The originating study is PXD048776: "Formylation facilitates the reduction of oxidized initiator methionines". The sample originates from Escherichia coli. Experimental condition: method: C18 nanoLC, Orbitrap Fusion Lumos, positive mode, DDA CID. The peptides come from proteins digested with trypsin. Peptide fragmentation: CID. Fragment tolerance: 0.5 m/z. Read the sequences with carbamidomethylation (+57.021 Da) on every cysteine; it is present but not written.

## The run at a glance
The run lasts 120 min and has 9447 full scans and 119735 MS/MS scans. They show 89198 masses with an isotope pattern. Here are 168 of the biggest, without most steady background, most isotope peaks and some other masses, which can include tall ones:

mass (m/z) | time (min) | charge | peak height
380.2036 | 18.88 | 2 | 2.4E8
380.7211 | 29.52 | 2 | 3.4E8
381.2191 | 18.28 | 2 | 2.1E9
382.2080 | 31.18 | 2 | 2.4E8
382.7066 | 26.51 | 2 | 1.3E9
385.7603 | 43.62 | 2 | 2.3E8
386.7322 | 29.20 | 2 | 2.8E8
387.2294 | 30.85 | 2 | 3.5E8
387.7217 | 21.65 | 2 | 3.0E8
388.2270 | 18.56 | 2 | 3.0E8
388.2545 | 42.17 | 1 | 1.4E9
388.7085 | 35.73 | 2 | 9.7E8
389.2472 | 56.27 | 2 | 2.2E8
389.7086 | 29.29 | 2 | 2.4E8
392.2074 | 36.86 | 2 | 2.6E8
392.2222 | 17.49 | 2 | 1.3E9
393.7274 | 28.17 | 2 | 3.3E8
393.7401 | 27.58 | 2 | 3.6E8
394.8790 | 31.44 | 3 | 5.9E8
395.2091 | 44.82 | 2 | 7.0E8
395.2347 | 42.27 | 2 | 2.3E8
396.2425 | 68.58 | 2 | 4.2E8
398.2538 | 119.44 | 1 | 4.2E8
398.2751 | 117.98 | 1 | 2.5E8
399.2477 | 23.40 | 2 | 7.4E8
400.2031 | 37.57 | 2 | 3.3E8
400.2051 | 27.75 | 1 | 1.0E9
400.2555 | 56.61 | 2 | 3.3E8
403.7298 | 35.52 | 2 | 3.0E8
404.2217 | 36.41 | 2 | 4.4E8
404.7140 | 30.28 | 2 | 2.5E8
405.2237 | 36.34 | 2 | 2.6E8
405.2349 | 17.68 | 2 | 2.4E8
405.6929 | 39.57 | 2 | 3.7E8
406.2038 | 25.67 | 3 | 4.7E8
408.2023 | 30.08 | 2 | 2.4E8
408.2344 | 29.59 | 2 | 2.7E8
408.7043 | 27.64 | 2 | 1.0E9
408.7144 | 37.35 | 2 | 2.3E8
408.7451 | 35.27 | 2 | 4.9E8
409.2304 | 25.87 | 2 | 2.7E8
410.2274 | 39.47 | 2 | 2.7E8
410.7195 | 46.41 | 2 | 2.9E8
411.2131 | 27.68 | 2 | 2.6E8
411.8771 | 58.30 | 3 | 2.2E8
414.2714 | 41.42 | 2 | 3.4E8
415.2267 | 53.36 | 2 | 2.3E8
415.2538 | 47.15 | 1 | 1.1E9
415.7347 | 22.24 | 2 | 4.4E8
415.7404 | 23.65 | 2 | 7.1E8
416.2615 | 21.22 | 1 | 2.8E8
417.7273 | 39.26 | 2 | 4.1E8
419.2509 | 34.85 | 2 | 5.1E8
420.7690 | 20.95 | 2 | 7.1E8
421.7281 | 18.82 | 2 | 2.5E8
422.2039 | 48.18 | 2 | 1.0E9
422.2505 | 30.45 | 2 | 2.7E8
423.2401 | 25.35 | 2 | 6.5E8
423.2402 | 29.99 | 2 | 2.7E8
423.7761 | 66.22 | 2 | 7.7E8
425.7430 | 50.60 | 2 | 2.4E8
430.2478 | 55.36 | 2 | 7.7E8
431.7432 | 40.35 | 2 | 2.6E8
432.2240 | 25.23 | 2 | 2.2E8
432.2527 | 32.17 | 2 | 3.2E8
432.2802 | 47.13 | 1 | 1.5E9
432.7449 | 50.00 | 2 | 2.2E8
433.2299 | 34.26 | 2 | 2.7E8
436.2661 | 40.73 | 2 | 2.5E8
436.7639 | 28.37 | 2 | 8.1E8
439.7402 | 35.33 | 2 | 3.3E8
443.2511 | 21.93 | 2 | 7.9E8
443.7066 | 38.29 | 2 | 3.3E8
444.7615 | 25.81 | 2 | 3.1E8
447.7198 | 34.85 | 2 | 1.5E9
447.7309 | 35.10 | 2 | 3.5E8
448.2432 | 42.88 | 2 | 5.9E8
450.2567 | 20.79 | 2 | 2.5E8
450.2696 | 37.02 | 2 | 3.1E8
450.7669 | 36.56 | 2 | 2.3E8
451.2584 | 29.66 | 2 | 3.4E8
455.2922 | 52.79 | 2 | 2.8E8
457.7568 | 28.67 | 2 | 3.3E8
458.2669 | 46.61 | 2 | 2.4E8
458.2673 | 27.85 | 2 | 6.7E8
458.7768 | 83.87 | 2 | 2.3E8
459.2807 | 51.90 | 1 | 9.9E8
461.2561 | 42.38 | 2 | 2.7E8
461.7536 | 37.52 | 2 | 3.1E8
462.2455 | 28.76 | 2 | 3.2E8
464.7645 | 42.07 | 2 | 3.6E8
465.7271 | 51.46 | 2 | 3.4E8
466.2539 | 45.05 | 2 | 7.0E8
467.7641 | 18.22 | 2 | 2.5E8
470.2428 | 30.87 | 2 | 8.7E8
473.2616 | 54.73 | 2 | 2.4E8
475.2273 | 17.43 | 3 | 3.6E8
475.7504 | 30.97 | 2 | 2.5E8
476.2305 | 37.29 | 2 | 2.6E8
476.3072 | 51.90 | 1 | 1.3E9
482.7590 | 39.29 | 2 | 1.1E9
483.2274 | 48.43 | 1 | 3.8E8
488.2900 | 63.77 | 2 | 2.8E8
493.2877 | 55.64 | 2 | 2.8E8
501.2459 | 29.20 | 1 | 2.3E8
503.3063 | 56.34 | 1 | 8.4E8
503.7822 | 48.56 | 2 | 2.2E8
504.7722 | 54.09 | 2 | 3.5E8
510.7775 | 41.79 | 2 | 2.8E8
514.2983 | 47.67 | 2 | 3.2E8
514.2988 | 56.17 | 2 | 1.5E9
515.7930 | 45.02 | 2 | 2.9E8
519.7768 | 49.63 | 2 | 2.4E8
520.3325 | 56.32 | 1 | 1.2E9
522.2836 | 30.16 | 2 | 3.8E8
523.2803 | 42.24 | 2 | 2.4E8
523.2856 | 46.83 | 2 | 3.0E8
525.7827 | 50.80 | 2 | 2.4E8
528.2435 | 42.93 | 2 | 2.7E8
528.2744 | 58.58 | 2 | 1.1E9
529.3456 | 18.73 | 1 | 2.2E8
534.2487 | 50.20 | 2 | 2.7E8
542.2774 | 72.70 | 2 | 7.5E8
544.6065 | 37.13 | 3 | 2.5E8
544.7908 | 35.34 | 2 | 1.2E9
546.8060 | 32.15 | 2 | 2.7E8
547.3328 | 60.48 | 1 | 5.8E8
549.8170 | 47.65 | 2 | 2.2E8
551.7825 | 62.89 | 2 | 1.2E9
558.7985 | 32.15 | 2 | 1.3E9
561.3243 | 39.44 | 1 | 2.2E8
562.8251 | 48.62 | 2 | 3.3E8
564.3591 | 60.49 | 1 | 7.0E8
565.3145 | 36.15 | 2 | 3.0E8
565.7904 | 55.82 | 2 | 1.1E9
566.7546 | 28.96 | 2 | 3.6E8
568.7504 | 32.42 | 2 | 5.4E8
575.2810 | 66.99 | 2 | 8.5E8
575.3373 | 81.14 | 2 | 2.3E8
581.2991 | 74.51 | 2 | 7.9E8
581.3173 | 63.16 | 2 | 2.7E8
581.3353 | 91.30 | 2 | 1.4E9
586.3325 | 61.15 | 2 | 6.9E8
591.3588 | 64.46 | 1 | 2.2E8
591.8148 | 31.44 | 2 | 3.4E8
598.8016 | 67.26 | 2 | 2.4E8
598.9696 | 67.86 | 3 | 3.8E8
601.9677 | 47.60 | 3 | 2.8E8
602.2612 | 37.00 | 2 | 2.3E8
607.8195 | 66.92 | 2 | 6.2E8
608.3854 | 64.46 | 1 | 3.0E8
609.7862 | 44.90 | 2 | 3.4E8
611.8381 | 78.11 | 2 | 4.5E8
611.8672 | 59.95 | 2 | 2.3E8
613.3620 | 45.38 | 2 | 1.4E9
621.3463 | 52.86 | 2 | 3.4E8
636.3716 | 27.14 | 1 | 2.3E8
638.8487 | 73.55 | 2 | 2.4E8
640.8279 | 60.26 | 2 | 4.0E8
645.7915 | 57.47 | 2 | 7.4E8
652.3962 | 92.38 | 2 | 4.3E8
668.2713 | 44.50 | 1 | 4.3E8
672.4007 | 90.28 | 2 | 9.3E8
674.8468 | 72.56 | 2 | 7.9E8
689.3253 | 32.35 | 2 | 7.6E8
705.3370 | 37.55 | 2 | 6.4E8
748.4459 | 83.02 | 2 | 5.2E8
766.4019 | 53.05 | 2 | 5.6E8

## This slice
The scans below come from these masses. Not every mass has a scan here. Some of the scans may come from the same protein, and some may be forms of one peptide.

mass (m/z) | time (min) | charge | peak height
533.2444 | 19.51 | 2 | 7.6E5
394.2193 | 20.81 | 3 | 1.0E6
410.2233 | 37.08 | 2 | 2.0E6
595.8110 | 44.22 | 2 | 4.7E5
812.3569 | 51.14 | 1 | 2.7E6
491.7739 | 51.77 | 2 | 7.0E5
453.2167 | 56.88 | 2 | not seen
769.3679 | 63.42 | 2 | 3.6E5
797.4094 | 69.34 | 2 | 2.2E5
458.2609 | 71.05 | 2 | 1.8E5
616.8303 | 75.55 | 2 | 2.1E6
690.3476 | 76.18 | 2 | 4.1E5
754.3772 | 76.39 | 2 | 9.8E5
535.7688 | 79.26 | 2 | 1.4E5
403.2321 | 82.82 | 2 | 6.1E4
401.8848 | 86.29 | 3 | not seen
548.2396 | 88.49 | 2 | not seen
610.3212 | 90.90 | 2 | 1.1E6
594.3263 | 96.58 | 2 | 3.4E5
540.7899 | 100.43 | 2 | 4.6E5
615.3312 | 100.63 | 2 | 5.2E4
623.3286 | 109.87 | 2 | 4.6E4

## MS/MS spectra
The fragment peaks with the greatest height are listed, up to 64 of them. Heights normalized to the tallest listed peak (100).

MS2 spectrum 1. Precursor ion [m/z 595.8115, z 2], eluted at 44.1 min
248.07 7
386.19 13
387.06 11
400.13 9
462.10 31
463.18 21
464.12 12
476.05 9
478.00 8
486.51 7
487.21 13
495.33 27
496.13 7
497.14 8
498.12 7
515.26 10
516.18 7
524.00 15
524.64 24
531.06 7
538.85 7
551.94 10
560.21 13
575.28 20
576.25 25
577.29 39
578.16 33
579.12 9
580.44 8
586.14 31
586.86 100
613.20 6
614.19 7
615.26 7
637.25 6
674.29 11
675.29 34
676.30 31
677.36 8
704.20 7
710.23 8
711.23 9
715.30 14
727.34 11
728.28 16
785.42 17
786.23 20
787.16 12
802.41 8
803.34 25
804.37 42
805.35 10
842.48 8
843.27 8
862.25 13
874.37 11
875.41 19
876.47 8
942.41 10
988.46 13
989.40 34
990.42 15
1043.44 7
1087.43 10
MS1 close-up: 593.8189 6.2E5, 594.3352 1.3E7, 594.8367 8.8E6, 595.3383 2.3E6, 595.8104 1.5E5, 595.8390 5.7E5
Peak identities:
ion	m/z
y3 +PQR	400.13
y4 +S	487.21
y6 +ID	715.30
y7 +F	862.25
b4	476.05
b6 +ID	704.20
prec-H2O 2+	586.86
Proposed sequence: ISQFIDSPQR
Confidence: 80%
Competing matches: nothing close

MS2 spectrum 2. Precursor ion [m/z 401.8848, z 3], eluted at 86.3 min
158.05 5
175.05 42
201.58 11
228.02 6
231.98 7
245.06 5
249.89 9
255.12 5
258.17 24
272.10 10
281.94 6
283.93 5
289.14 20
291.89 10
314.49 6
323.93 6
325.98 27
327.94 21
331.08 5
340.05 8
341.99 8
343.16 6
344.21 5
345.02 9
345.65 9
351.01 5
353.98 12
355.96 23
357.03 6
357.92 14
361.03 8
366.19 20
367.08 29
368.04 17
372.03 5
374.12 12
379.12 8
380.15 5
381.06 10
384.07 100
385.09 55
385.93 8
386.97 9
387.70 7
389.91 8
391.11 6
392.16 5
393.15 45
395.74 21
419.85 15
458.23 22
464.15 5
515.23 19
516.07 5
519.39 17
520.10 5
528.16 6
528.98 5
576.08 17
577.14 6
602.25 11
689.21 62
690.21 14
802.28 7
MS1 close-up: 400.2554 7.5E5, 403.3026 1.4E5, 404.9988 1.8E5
Peak identities:
ion	m/z
y1 +R	175.05
y2 +N	289.14
y3 2+ +I	201.58
y4 +L	515.23
y4 2+	258.17
y6 2+ +EL	379.12
b5	576.08
b6 +L	689.21
b6 2+	345.02
b7 +L	802.28
b8 2+ +I	458.23
y1-NH3	158.05
y2-NH3	272.10
y3-H2O	384.07
b2-H2O	245.06
y4 M+1	516.07
b5 M+1	577.14
b6 M+1	690.21
Proposed sequence: M[Oxidation]DALELLINR
Confidence: 99%
Competing matches: nothing close

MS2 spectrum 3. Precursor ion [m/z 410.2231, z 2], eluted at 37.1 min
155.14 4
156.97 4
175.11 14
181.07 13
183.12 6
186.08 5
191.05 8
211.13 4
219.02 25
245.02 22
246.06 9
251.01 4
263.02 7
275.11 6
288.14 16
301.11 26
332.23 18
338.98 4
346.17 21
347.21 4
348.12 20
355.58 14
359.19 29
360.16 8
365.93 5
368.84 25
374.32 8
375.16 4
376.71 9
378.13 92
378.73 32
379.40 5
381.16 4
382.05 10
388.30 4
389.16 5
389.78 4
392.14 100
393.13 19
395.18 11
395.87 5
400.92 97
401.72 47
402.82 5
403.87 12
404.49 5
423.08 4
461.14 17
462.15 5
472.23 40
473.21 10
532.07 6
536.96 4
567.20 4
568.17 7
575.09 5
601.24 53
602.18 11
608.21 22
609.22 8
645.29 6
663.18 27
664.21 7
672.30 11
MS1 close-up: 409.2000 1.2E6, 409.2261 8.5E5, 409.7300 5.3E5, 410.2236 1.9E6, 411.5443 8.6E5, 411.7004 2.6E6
Peak identities:
ion	m/z
y1 +R	175.11
y2 +I	288.14
y3 +A	359.19
y4 +L	472.23
y5 +E	601.24
y5 2+	301.11
b2 +MS	219.02
b3 +E	348.12
b4 +L	461.14
b6 +AI	645.29
a2	191.05
prec-H2O 2+	400.92
y3 M+1	360.16
b4 M+1	462.15
y4 M+1	473.21
y5 M+1	602.18
Proposed sequence: MSELAIR
Confidence: 95%
Competing matches: nothing close

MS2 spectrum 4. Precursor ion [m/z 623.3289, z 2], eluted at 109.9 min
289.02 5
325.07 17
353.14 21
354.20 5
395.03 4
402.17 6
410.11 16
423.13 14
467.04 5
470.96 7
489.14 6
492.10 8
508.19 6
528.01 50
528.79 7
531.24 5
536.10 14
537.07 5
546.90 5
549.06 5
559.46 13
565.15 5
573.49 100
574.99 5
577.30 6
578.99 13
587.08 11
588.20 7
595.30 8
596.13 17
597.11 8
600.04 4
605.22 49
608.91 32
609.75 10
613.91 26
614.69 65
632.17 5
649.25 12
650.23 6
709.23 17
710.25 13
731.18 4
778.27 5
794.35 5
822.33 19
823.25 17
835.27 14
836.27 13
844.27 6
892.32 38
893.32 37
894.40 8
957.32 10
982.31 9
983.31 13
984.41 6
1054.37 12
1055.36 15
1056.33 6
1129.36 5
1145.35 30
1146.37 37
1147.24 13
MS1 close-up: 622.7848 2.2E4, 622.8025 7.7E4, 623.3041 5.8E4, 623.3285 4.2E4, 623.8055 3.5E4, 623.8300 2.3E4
Against scan 2, this peptide measures about 42.01 Da heavier. Recurring here: scan 2's y2. Moved by the same mass: scan 2's b6 to 731.18, b7 to 844.27.
Peak identities:
ion	m/z
y2 +NR	289.02
y3 +I	402.17
b4	489.14
b6 +EL	731.18
b7 +L	844.27
b8 +I	957.32
b9-NH3	1054.37
prec-H2O 2+	614.69
Proposed sequence: [Acetyl]-M[Oxidation]DALELLINR
Confidence: 60%
Competing matches: nothing close

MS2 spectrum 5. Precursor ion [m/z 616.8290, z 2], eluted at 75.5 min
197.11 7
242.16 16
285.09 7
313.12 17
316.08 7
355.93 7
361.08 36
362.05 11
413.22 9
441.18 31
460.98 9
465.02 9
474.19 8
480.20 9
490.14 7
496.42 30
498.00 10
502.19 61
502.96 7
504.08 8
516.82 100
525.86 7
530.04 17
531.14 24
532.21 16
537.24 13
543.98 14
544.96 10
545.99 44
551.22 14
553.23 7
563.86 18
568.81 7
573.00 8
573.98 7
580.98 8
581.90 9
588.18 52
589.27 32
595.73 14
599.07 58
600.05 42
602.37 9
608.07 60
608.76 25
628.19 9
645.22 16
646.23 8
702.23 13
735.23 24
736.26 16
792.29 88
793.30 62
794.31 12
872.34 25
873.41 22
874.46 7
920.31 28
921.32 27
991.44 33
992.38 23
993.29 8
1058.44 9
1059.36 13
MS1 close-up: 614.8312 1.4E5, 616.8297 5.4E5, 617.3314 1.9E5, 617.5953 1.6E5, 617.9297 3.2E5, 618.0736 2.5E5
Peak identities:
ion	m/z
y2 +WR	361.08
y3 +I	474.19
y4 +G	531.14
y5 +G	588.18
y6 +F	735.23
y7 +G	792.29
y8 +Q	920.31
y9 +A	991.44
y9 2+	496.42
y10 2+ +V	545.99
b3 +AAV	242.16
b4 +A	313.12
b5 +Q	441.18
b7 +GF	645.22
b8 +G	702.23
b10 +GI	872.34
b11 +W	1058.44
b6-H2O	480.20
b7-NH3	628.19
a4	285.09
a5	413.22
prec-H2O 2+	608.07
y2 M+1	362.05
b7 M+1	646.23
y9 M+1	992.38
Proposed sequence: AAVAQGFGGIWR
Confidence: 99%
Competing matches: nothing close

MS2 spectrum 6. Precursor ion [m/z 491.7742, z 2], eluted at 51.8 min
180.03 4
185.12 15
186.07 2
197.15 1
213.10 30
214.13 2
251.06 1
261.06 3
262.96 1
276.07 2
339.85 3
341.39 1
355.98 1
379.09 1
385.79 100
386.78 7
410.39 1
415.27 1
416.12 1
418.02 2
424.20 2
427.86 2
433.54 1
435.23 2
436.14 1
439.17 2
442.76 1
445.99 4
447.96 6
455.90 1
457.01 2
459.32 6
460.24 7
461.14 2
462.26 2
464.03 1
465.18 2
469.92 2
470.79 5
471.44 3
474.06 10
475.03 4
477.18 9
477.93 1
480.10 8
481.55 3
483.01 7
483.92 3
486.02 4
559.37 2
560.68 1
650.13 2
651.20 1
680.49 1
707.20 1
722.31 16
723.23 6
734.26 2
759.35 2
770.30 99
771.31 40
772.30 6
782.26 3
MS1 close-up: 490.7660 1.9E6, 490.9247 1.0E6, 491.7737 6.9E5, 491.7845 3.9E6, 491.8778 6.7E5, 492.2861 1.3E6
Peak identities:
ion	m/z
y4	460.24
y5 +V	559.37
y6 +Y	722.31
b2 +LM[Oxidation]	261.06
y4 M+1	461.14
y6 M+1	723.23
Proposed sequence: LM[Oxidation]YVALTR
Confidence: 90%
Competing matches: nothing close

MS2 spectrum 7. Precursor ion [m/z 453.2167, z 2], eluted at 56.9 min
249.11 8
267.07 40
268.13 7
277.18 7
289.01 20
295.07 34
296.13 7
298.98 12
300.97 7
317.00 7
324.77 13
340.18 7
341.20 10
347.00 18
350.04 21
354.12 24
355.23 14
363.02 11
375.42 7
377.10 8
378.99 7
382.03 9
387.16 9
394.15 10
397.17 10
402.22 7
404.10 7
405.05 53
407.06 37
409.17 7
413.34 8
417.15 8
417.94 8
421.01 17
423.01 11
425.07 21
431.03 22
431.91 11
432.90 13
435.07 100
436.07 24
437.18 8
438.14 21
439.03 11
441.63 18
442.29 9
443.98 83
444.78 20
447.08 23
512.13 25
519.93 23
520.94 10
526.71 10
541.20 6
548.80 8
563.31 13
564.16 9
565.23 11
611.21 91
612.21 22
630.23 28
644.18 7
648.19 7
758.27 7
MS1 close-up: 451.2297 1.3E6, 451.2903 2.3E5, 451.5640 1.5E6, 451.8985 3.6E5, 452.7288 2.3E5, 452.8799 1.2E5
Peak identities:
ion	m/z
y3 +MM[Oxidation]K	425.07
y4 +S	512.13
y5 +V	611.21
y6 +F	758.27
b2 +FF	295.07
b3 +V	394.15
y3-H2O	407.06
b3-NH3	377.10
a2	267.07
prec-H2O 2+	443.98
Proposed sequence: FFVSMM[Oxidation]K
Confidence: 75%
Competing matches: FFVSM[Oxidation]MK [25%]
Localization is not certain.

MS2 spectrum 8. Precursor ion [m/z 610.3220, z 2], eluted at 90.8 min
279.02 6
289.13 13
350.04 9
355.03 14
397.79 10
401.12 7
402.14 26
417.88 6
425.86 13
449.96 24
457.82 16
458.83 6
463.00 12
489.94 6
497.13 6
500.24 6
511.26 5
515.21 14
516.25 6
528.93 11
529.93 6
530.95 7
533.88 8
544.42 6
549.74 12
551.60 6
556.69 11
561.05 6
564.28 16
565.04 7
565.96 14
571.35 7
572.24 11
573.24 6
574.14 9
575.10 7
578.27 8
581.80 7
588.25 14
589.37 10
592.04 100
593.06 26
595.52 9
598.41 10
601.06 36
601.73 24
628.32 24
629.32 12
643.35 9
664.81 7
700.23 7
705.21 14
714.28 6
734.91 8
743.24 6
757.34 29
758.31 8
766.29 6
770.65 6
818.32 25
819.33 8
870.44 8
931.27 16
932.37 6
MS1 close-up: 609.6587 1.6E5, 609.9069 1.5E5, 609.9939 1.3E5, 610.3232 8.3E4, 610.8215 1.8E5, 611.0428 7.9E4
Against scan 2, the neutral mass is about 16.00 Da heavier. The peaks in common include that scan's y2 and y4. Moved by the same mass: that scan's b5 to 592.04, b6 to 705.21, b7 to 818.32.
Peak identities:
ion	m/z
y2 +NR	289.13
y3 +I	402.14
y4 +L	515.21
y5 +L	628.32
y6 +E	757.34
y7 +L	870.44
y9 2+ +DA	528.93
b2 +M[Dioxidation]D	279.02
b3 +A	350.04
b4 +L	463.00
b5 +E	592.04
b6 +L	705.21
b7 +L	818.32
b8 +I	931.27
y4-H2O	497.13
b5-H2O	574.14
prec-H2O 2+	601.06
y4 M+1	516.25
b5 M+1	593.06
y5 M+1	629.32
y6 M+1	758.31
b7 M+1	819.33
b8 M+1	932.37
Proposed sequence: M[Dioxidation]DALELLINR
Confidence: 85%
Competing matches: nothing close

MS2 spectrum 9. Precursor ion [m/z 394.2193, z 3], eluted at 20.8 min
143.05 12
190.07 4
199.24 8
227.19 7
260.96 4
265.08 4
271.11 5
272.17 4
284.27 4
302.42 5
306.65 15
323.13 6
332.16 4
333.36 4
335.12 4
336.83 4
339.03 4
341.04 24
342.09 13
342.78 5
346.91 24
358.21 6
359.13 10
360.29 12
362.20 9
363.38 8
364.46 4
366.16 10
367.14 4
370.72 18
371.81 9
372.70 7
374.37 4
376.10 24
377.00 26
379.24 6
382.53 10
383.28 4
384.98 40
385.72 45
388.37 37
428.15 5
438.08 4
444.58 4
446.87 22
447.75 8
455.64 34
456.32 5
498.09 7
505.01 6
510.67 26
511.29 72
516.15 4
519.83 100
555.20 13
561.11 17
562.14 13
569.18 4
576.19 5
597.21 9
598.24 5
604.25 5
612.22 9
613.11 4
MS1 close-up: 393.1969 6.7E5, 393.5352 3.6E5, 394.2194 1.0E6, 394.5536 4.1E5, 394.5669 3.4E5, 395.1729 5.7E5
Peak identities:
ion	m/z
y5	511.29
y6 +T	612.22
y6 2+	306.65
y9 2+ +QVA	455.64
y10 2+ +Q	519.83
y11 2+ +A	555.20
y11 3+	370.72
b2 +AA	143.05
b3 +Q	271.11
b6 +QVA	569.18
prec-H2O 3+	388.37
y6 M+1	613.11
Proposed sequence: AAQQVATLHGGK
Confidence: 99%
Competing matches: nothing close

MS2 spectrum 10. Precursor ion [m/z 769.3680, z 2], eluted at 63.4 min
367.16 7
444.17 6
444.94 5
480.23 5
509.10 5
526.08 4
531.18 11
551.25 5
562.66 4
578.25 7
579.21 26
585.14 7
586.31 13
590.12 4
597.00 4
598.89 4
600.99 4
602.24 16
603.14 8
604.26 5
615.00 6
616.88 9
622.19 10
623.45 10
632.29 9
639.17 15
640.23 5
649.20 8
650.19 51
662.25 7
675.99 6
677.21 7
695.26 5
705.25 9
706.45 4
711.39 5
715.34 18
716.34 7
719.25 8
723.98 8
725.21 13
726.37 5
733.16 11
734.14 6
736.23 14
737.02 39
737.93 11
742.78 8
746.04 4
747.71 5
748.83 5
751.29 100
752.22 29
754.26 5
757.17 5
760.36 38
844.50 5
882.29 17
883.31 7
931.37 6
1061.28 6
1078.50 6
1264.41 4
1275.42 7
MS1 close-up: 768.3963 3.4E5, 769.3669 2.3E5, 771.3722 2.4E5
Peak identities:
ion	m/z
y4	444.17
y5 +S	531.18
y6 +A	602.24
y7 +I	715.34
y8 +E	844.50
y9 +S	931.37
y10 +M[Oxidation]	1078.50
y12 +GE	1264.41
a5	579.21
prec-H2O 2+	760.36
y6 M+1	603.14
y7 M+1	716.34
Proposed sequence: WSGEM[Oxidation]SEIASGVLR
Confidence: 99%
Competing matches: nothing close

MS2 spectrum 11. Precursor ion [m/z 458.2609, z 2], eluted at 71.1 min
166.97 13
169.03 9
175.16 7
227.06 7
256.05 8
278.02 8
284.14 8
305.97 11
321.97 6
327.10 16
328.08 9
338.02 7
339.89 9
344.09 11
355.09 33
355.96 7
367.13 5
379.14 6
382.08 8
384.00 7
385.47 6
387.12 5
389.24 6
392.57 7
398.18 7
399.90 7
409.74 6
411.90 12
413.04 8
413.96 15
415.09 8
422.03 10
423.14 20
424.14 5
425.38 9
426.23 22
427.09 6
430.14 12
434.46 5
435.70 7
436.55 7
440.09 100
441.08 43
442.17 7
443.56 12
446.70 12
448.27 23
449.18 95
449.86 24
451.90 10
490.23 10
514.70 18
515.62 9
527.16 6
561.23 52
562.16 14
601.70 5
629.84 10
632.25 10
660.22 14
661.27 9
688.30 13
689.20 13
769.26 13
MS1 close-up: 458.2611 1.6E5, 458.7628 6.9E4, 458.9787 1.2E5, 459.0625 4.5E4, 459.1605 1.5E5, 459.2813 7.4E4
Peak identities:
ion	m/z
y4	448.27
y5 +I	561.23
y6 +A	632.25
b3 +VSP	284.14
b4 +A	355.09
b8	769.26
y3-NH3	344.09
y4-H2O	430.14
b2-H2O	169.03
a3	256.05
a4	327.10
prec-H2O 2+	449.18
b4 M+1	355.96
y5 M+1	562.16
Proposed sequence: VSPAISTLQ
Confidence: 60%
Competing matches: nothing close

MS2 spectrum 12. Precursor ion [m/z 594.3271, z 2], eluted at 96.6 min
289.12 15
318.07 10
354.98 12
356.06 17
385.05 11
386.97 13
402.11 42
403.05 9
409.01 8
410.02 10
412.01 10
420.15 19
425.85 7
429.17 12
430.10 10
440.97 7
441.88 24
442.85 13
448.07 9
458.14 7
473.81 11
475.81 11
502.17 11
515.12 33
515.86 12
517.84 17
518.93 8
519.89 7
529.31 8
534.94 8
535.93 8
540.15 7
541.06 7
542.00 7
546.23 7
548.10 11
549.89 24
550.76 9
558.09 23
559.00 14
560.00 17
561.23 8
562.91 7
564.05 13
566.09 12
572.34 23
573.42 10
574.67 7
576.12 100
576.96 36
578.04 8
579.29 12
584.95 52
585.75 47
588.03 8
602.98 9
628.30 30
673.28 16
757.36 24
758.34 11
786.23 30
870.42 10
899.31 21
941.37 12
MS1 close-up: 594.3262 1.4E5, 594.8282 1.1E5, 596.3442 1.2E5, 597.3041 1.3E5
Against scan 2, the neutral mass is about 15.99 Da lighter. Shared peaks include scan 2's y2 and y4. Moved by the same mass: that scan's b5 to 560.00, b6 to 673.28, b7 to 786.23.
Peak identities:
ion	m/z
y2 +NR	289.12
y3 +I	402.11
y4 +L	515.12
y5 +L	628.30
y6 +E	757.36
y7 +L	870.42
y8 +A	941.37
b3 +MDA	318.07
b5 +LE	560.00
b6 +L	673.28
b7 +L	786.23
b8 +I	899.31
y3-NH3	385.05
prec-H2O 2+	584.95
y6 M+1	758.34
Proposed sequence: MDALELLINR
Confidence: 99%
Competing matches: nothing close

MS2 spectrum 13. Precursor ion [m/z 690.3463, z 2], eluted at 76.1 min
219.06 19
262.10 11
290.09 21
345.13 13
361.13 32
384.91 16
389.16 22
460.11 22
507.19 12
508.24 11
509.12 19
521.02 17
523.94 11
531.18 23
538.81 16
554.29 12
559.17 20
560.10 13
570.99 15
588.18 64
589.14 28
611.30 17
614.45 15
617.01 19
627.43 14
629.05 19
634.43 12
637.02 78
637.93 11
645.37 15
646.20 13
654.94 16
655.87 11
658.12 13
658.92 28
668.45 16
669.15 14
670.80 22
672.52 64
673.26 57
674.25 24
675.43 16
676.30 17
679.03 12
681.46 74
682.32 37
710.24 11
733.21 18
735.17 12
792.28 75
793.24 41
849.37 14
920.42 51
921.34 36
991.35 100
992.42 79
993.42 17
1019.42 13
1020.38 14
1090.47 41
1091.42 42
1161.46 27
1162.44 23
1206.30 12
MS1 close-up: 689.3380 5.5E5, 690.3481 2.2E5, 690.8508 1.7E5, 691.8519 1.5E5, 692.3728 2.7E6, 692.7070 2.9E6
Compared with scan 5, the neutral mass is about 147.03 Da heavier. Recurring here: scan 5's y2, y4, y6, y7, y8 and y9. Shifted by that mass: that scan's b3 to 389.16 (b4 here), b4 to 460.11 (b5 here), b8 to 849.37 (b9 here), b10 to 1019.42 (b11 here).
Peak identities:
ion	m/z
y2 +WR	361.13
y4 +GI	531.18
y6 +FG	735.17
y7 +G	792.28
y8 +Q	920.42
y9 +A	991.35
y10 +V	1090.47
y11 +A	1161.46
b2 +M[Oxidation]A	219.06
b3 +A	290.09
b4 +V	389.16
b5 +A	460.11
b9	849.37
b11 +GI	1019.42
a3	262.10
y5 or b6	588.18
prec-H2O 2+	681.46
y7 M+1	793.24
y8 M+1	921.34
y9 M+1	992.42
y11 M+1	1162.44
Proposed sequence: M[Oxidation]AAVAQGFGGIWR
Confidence: 99%
Competing matches: nothing close

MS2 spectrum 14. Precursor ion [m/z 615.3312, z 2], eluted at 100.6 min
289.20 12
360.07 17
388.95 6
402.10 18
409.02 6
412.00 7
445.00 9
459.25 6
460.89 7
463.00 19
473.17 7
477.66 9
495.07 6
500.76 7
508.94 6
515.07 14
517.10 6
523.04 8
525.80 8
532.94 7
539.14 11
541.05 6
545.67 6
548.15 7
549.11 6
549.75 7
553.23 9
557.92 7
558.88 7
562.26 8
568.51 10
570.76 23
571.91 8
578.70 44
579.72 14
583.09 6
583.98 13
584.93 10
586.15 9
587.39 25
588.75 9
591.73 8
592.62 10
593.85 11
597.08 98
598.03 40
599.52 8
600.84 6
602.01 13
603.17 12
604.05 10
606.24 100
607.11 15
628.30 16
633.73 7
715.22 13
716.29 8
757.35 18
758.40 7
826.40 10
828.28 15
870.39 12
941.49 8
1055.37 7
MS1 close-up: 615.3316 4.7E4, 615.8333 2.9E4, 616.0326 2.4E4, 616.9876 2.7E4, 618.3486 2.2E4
Relative to scan 12, the neutral mass is about 42.01 Da heavier. Recurring here: scan 12's y2, y3, y5, y6, y7 and y8. Moved by the same mass: that scan's b3 to 360.07, b5 to 602.01, b6 to 715.22, b7 to 828.28.
Peak identities:
ion	m/z
y2 +NR	289.20
y3 +I	402.10
y5 +LL	628.30
y6 +E	757.35
y7 +L	870.39
y8 +A	941.49
b3 +[Acetyl]-MDA	360.07
b4 +L	473.17
b5 +E	602.01
b6 +L	715.22
b7 +L	828.28
b9 +IN	1055.37
prec-H2O 2+	606.24
y6 M+1	758.40
Proposed sequence: [Acetyl]-MDALELLINR
Confidence: 99%
Competing matches: nothing close

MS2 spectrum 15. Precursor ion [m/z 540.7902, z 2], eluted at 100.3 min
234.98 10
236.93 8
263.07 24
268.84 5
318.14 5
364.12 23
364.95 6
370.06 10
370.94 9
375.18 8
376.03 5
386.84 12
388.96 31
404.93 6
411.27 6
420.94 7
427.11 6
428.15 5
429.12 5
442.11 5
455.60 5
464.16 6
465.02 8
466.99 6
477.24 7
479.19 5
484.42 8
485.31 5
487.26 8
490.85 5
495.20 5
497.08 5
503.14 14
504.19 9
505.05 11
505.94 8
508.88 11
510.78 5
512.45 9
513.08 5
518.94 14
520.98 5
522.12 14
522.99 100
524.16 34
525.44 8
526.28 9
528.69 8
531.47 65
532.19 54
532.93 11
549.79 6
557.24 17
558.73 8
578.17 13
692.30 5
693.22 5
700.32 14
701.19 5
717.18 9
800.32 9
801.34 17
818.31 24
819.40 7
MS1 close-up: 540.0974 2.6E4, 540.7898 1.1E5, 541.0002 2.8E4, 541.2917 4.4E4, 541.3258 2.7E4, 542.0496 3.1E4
Peak identities:
ion	m/z
y2 +PF	263.07
y3 +T	364.12
y4 +L	477.24
y5 +T	578.17
y6 +N	692.30
b3 +GFI	318.14
b4 +A	388.96
b5 +N	503.14
b7 +TL	717.18
b8 +T	818.31
b7-NH3	700.32
b8-H2O	800.32
b8-NH3	801.34
prec-H2O 2+	531.47
y3 M+1	364.95
b7-NH3 M+1	701.19
b8 M+1	819.40
Proposed sequence: GFIANTLTPF
Confidence: 99%
Competing matches: nothing close

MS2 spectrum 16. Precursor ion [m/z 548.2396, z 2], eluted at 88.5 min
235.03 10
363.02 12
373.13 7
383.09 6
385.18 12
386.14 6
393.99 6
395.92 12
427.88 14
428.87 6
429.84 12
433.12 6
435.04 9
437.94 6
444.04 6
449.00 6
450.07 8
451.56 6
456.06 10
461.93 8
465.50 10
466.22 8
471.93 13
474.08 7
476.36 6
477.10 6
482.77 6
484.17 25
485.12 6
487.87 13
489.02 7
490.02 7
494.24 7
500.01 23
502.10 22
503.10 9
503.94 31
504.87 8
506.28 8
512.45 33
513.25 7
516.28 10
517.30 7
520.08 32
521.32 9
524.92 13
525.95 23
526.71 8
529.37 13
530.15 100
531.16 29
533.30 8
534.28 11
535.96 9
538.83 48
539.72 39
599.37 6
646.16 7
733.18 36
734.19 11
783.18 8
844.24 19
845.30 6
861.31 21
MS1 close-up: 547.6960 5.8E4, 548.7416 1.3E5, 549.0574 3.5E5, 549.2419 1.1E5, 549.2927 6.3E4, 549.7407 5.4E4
Peak identities:
ion	m/z
y3 +HFF	450.07
y5 +PW	733.18
y6 +Q	861.31
b2 +SM[Oxidation]	235.03
b3 +Q	363.02
b5 +PW	646.16
b6 +H	783.18
prec-H2O 2+	538.83
y5 M+1	734.19
Proposed sequence: SM[Oxidation]QPWHFF
Confidence: 99%
Competing matches: nothing close

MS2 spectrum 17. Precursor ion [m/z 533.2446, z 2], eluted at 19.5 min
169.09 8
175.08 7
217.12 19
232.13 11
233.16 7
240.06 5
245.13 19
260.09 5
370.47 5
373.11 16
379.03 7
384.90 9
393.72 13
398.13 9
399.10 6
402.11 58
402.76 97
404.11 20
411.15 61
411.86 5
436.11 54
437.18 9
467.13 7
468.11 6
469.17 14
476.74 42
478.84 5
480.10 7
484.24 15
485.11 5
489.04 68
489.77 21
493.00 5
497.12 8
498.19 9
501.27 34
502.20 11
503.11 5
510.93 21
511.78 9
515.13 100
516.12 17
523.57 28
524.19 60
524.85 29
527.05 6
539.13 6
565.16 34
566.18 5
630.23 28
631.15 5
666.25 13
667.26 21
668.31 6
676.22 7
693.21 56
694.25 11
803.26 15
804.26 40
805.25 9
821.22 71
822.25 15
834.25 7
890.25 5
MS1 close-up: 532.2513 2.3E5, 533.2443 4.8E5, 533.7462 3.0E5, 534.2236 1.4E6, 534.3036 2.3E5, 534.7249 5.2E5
Peak identities:
ion	m/z
y1 +R	175.08
y2 +G	232.13
y3 +M[Oxidation]	379.03
y4 +G	436.11
y5 +E	565.16
y6 +Q	693.21
y7 +Q	821.22
y7 2+	411.15
y8 2+ +M	476.74
b2 +IM	245.13
b3 +Q	373.11
b4 +Q	501.27
b5 +E	630.23
b7 +GM[Oxidation]	834.25
y6-NH3	676.22
y7-H2O	803.26
y7-NH3	804.26
b4-NH3	484.24
a2	217.12
prec-H2O 2+	524.19
y4 M+1	437.18
b4-NH3 M+1	485.11
b4 M+1	502.20
y5 M+1	566.18
b5 M+1	631.15
y6 M+1	694.25
y7-NH3 M+1	805.25
y7 M+1	822.25
Proposed sequence: IMQQEGM[Oxidation]GR
Confidence: 99%
Competing matches: nothing close

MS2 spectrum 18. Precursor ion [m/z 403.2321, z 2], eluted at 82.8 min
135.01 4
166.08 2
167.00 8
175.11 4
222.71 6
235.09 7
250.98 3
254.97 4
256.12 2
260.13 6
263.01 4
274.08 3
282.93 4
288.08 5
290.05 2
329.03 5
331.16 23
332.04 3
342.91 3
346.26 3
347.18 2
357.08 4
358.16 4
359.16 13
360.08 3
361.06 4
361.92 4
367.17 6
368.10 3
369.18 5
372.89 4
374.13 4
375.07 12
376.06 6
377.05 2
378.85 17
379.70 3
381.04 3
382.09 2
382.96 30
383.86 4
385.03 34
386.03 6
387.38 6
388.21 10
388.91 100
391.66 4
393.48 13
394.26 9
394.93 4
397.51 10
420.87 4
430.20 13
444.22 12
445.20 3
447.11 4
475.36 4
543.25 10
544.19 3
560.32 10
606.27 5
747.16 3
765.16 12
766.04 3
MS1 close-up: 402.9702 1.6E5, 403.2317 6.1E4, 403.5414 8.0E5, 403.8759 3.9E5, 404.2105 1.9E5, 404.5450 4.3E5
Peak identities:
ion	m/z
y2 +LK	260.13
y3 +A	331.16
y4 +G	388.21
b2 +AW[Dioxidation]	290.05
Proposed sequence: AW[Dioxidation]KGALK
Confidence: 40%
Competing matches: ALFDAIR [15%]
More than one peptide fits the precursor and some of the fragments.

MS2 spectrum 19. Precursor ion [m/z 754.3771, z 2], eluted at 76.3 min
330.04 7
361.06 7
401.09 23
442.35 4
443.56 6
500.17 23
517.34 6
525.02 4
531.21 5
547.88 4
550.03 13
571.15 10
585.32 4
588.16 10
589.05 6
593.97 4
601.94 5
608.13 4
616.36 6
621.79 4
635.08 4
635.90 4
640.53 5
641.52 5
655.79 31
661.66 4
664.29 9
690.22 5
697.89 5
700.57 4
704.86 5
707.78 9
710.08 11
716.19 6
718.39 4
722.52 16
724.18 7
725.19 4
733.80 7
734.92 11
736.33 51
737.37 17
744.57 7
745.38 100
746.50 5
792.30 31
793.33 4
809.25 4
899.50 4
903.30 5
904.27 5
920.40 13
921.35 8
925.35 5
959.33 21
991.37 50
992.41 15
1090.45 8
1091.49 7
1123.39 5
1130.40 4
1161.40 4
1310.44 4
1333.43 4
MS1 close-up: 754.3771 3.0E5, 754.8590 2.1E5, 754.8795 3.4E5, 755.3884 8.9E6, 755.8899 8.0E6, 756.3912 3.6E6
Relative to scan 13, the neutral mass is about 128.06 Da heavier. Shared peaks include that scan's y2, y4, y7, y8, y9, y10 and y11.
Peak identities:
ion	m/z
y2 +WR	361.06
y4 +GI	531.21
y7 +GFG	792.30
y8 +Q	920.40
y9 +A	991.37
y10 +V	1090.45
y11 +A	1161.40
y13 2+ +M[Oxidation]A	690.22
b7	716.19
b13	1333.43
b3-NH3	330.04
b4-NH3	401.09
b5-NH3	500.17
b10-H2O	959.33
b12-NH3	1130.40
b6-NH3 or y5-NH3	571.15
b6 or y5	588.16
prec-H2O 2+	745.38
y7 M+1	793.33
y8 M+1	921.35
y9 M+1	992.41
y10 M+1	1091.49
Proposed sequence: QM[Oxidation]AAVAQGFGGIWR
Confidence: 99%
Competing matches: nothing close

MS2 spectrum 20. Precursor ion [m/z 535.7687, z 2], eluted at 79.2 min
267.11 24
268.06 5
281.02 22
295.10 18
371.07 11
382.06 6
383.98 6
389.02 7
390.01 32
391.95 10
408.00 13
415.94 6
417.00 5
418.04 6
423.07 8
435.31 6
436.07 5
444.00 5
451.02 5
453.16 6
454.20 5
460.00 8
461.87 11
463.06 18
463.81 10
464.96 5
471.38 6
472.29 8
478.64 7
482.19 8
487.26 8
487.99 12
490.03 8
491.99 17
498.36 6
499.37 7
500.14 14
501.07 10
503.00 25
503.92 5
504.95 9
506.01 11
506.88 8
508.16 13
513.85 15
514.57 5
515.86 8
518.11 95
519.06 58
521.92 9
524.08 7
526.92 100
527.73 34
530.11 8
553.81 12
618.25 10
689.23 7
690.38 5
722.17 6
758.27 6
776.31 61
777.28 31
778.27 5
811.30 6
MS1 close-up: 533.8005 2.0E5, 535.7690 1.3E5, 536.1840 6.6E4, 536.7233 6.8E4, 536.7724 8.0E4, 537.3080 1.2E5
Peak identities:
ion	m/z
y5	618.25
y6 +A	689.23
y7 +S	776.31
b2 +FF	295.10
b3 +S	382.06
b4 +A	453.16
b7 +GWD	811.30
y7-H2O	758.27
a2	267.11
prec-H2O 2+	526.92
y7 M+1	777.28
Proposed sequence: FFSAGWDLK
Confidence: 99%
Competing matches: nothing close

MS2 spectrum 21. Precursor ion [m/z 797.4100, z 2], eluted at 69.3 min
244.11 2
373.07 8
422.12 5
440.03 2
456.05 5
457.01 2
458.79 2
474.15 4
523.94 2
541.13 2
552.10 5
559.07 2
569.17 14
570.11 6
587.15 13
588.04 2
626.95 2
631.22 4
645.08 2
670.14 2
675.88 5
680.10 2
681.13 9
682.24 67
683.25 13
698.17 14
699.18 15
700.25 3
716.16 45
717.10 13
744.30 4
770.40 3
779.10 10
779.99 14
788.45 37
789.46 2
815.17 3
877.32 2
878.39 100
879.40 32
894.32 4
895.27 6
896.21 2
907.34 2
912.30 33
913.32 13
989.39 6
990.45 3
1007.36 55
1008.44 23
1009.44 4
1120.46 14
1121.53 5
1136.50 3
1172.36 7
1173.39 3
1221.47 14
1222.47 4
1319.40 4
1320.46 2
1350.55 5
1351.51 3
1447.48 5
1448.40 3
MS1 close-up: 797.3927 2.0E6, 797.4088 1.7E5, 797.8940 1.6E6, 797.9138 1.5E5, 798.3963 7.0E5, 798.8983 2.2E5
Peak identities:
ion	m/z
y2 +PK	244.11
y6	631.22
y7 +L	744.30
y10 +QTY	1136.50
b12	1350.55
b4-H2O	440.03
b5-NH3	569.17
a11	1221.47
prec-H2O 2+	788.45
b5-NH3 M+1	570.11
b12 M+1	1351.51
Proposed sequence: QTDLQTYLTANTPK
Confidence: 75%
Competing matches: nothing close

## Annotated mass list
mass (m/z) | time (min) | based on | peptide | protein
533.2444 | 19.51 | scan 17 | IMQQEGM[Oxidation]GR | fdoG
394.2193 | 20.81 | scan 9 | AAQQVATLHGGK | mutY
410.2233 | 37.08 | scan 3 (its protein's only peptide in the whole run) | MSELAIR | DUF551 domain-containing protein (Q8XAE9) (rests on one peptide)
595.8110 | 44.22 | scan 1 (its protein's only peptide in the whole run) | ISQFIDSPQR (uncertain) | sgcA, if the peptide is right (rests on one peptide)
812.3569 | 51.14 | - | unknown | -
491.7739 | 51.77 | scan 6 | LM[Oxidation]YVALTR | helD
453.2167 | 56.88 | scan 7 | FFVSMM[Oxidation]K (site uncertain) | fdoG
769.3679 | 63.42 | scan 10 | WSGEM[Oxidation]SEIASGVLR | helD
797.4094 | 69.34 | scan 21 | QTDLQTYLTANTPK (uncertain) | fdoG, if the peptide is right
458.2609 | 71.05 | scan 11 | VSPAISTLQ (uncertain) | puuR, if the peptide is right
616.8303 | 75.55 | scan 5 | AAVAQGFGGIWR | ydjA
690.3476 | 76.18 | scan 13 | M[Oxidation]AAVAQGFGGIWR | ydjA
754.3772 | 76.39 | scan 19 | QM[Oxidation]AAVAQGFGGIWR | ydjA
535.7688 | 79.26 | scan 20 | FFSAGWDLK | caiD
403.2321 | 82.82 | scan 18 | AW[Dioxidation]KGALK (only a guess) | helD, if the peptide is right
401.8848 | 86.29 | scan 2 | M[Oxidation]DALELLINR | ydjA
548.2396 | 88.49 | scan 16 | SM[Oxidation]QPWHFF | ydjA
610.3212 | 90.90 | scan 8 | M[Dioxidation]DALELLINR | ydjA
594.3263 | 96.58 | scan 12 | MDALELLINR | ydjA
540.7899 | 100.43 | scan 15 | GFIANTLTPF | fdoG
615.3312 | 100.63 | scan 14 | [Acetyl]-MDALELLINR | ydjA
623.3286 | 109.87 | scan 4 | [Acetyl]-M[Oxidation]DALELLINR (uncertain) | ydjA, if the peptide is right

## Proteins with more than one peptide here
- Scans 2, 5, 8, 12, 13, 14, 16 and 19: 5 peptides of Putative NAD(P)H nitroreductase YdjA (ydjA, P0ACY2). These scans cover residues 1-10, 41-48 and 119-132 of its 183 residues. Scan 4 may belong here too.
- Scans 6 and 10: 2 peptides of DNA helicase IV (helD, P15038). These scans cover residues 91-104 and 645-652 of its 684 residues. Scan 18 may belong here too.
- Scans 7, 15 and 17: 3 peptides of Formate dehydrogenase-O major subunit (fdoG, P32176). These scans cover residues 504-510, 827-835 and 986-995 of its 1016 residues. Scan 21 may belong here too.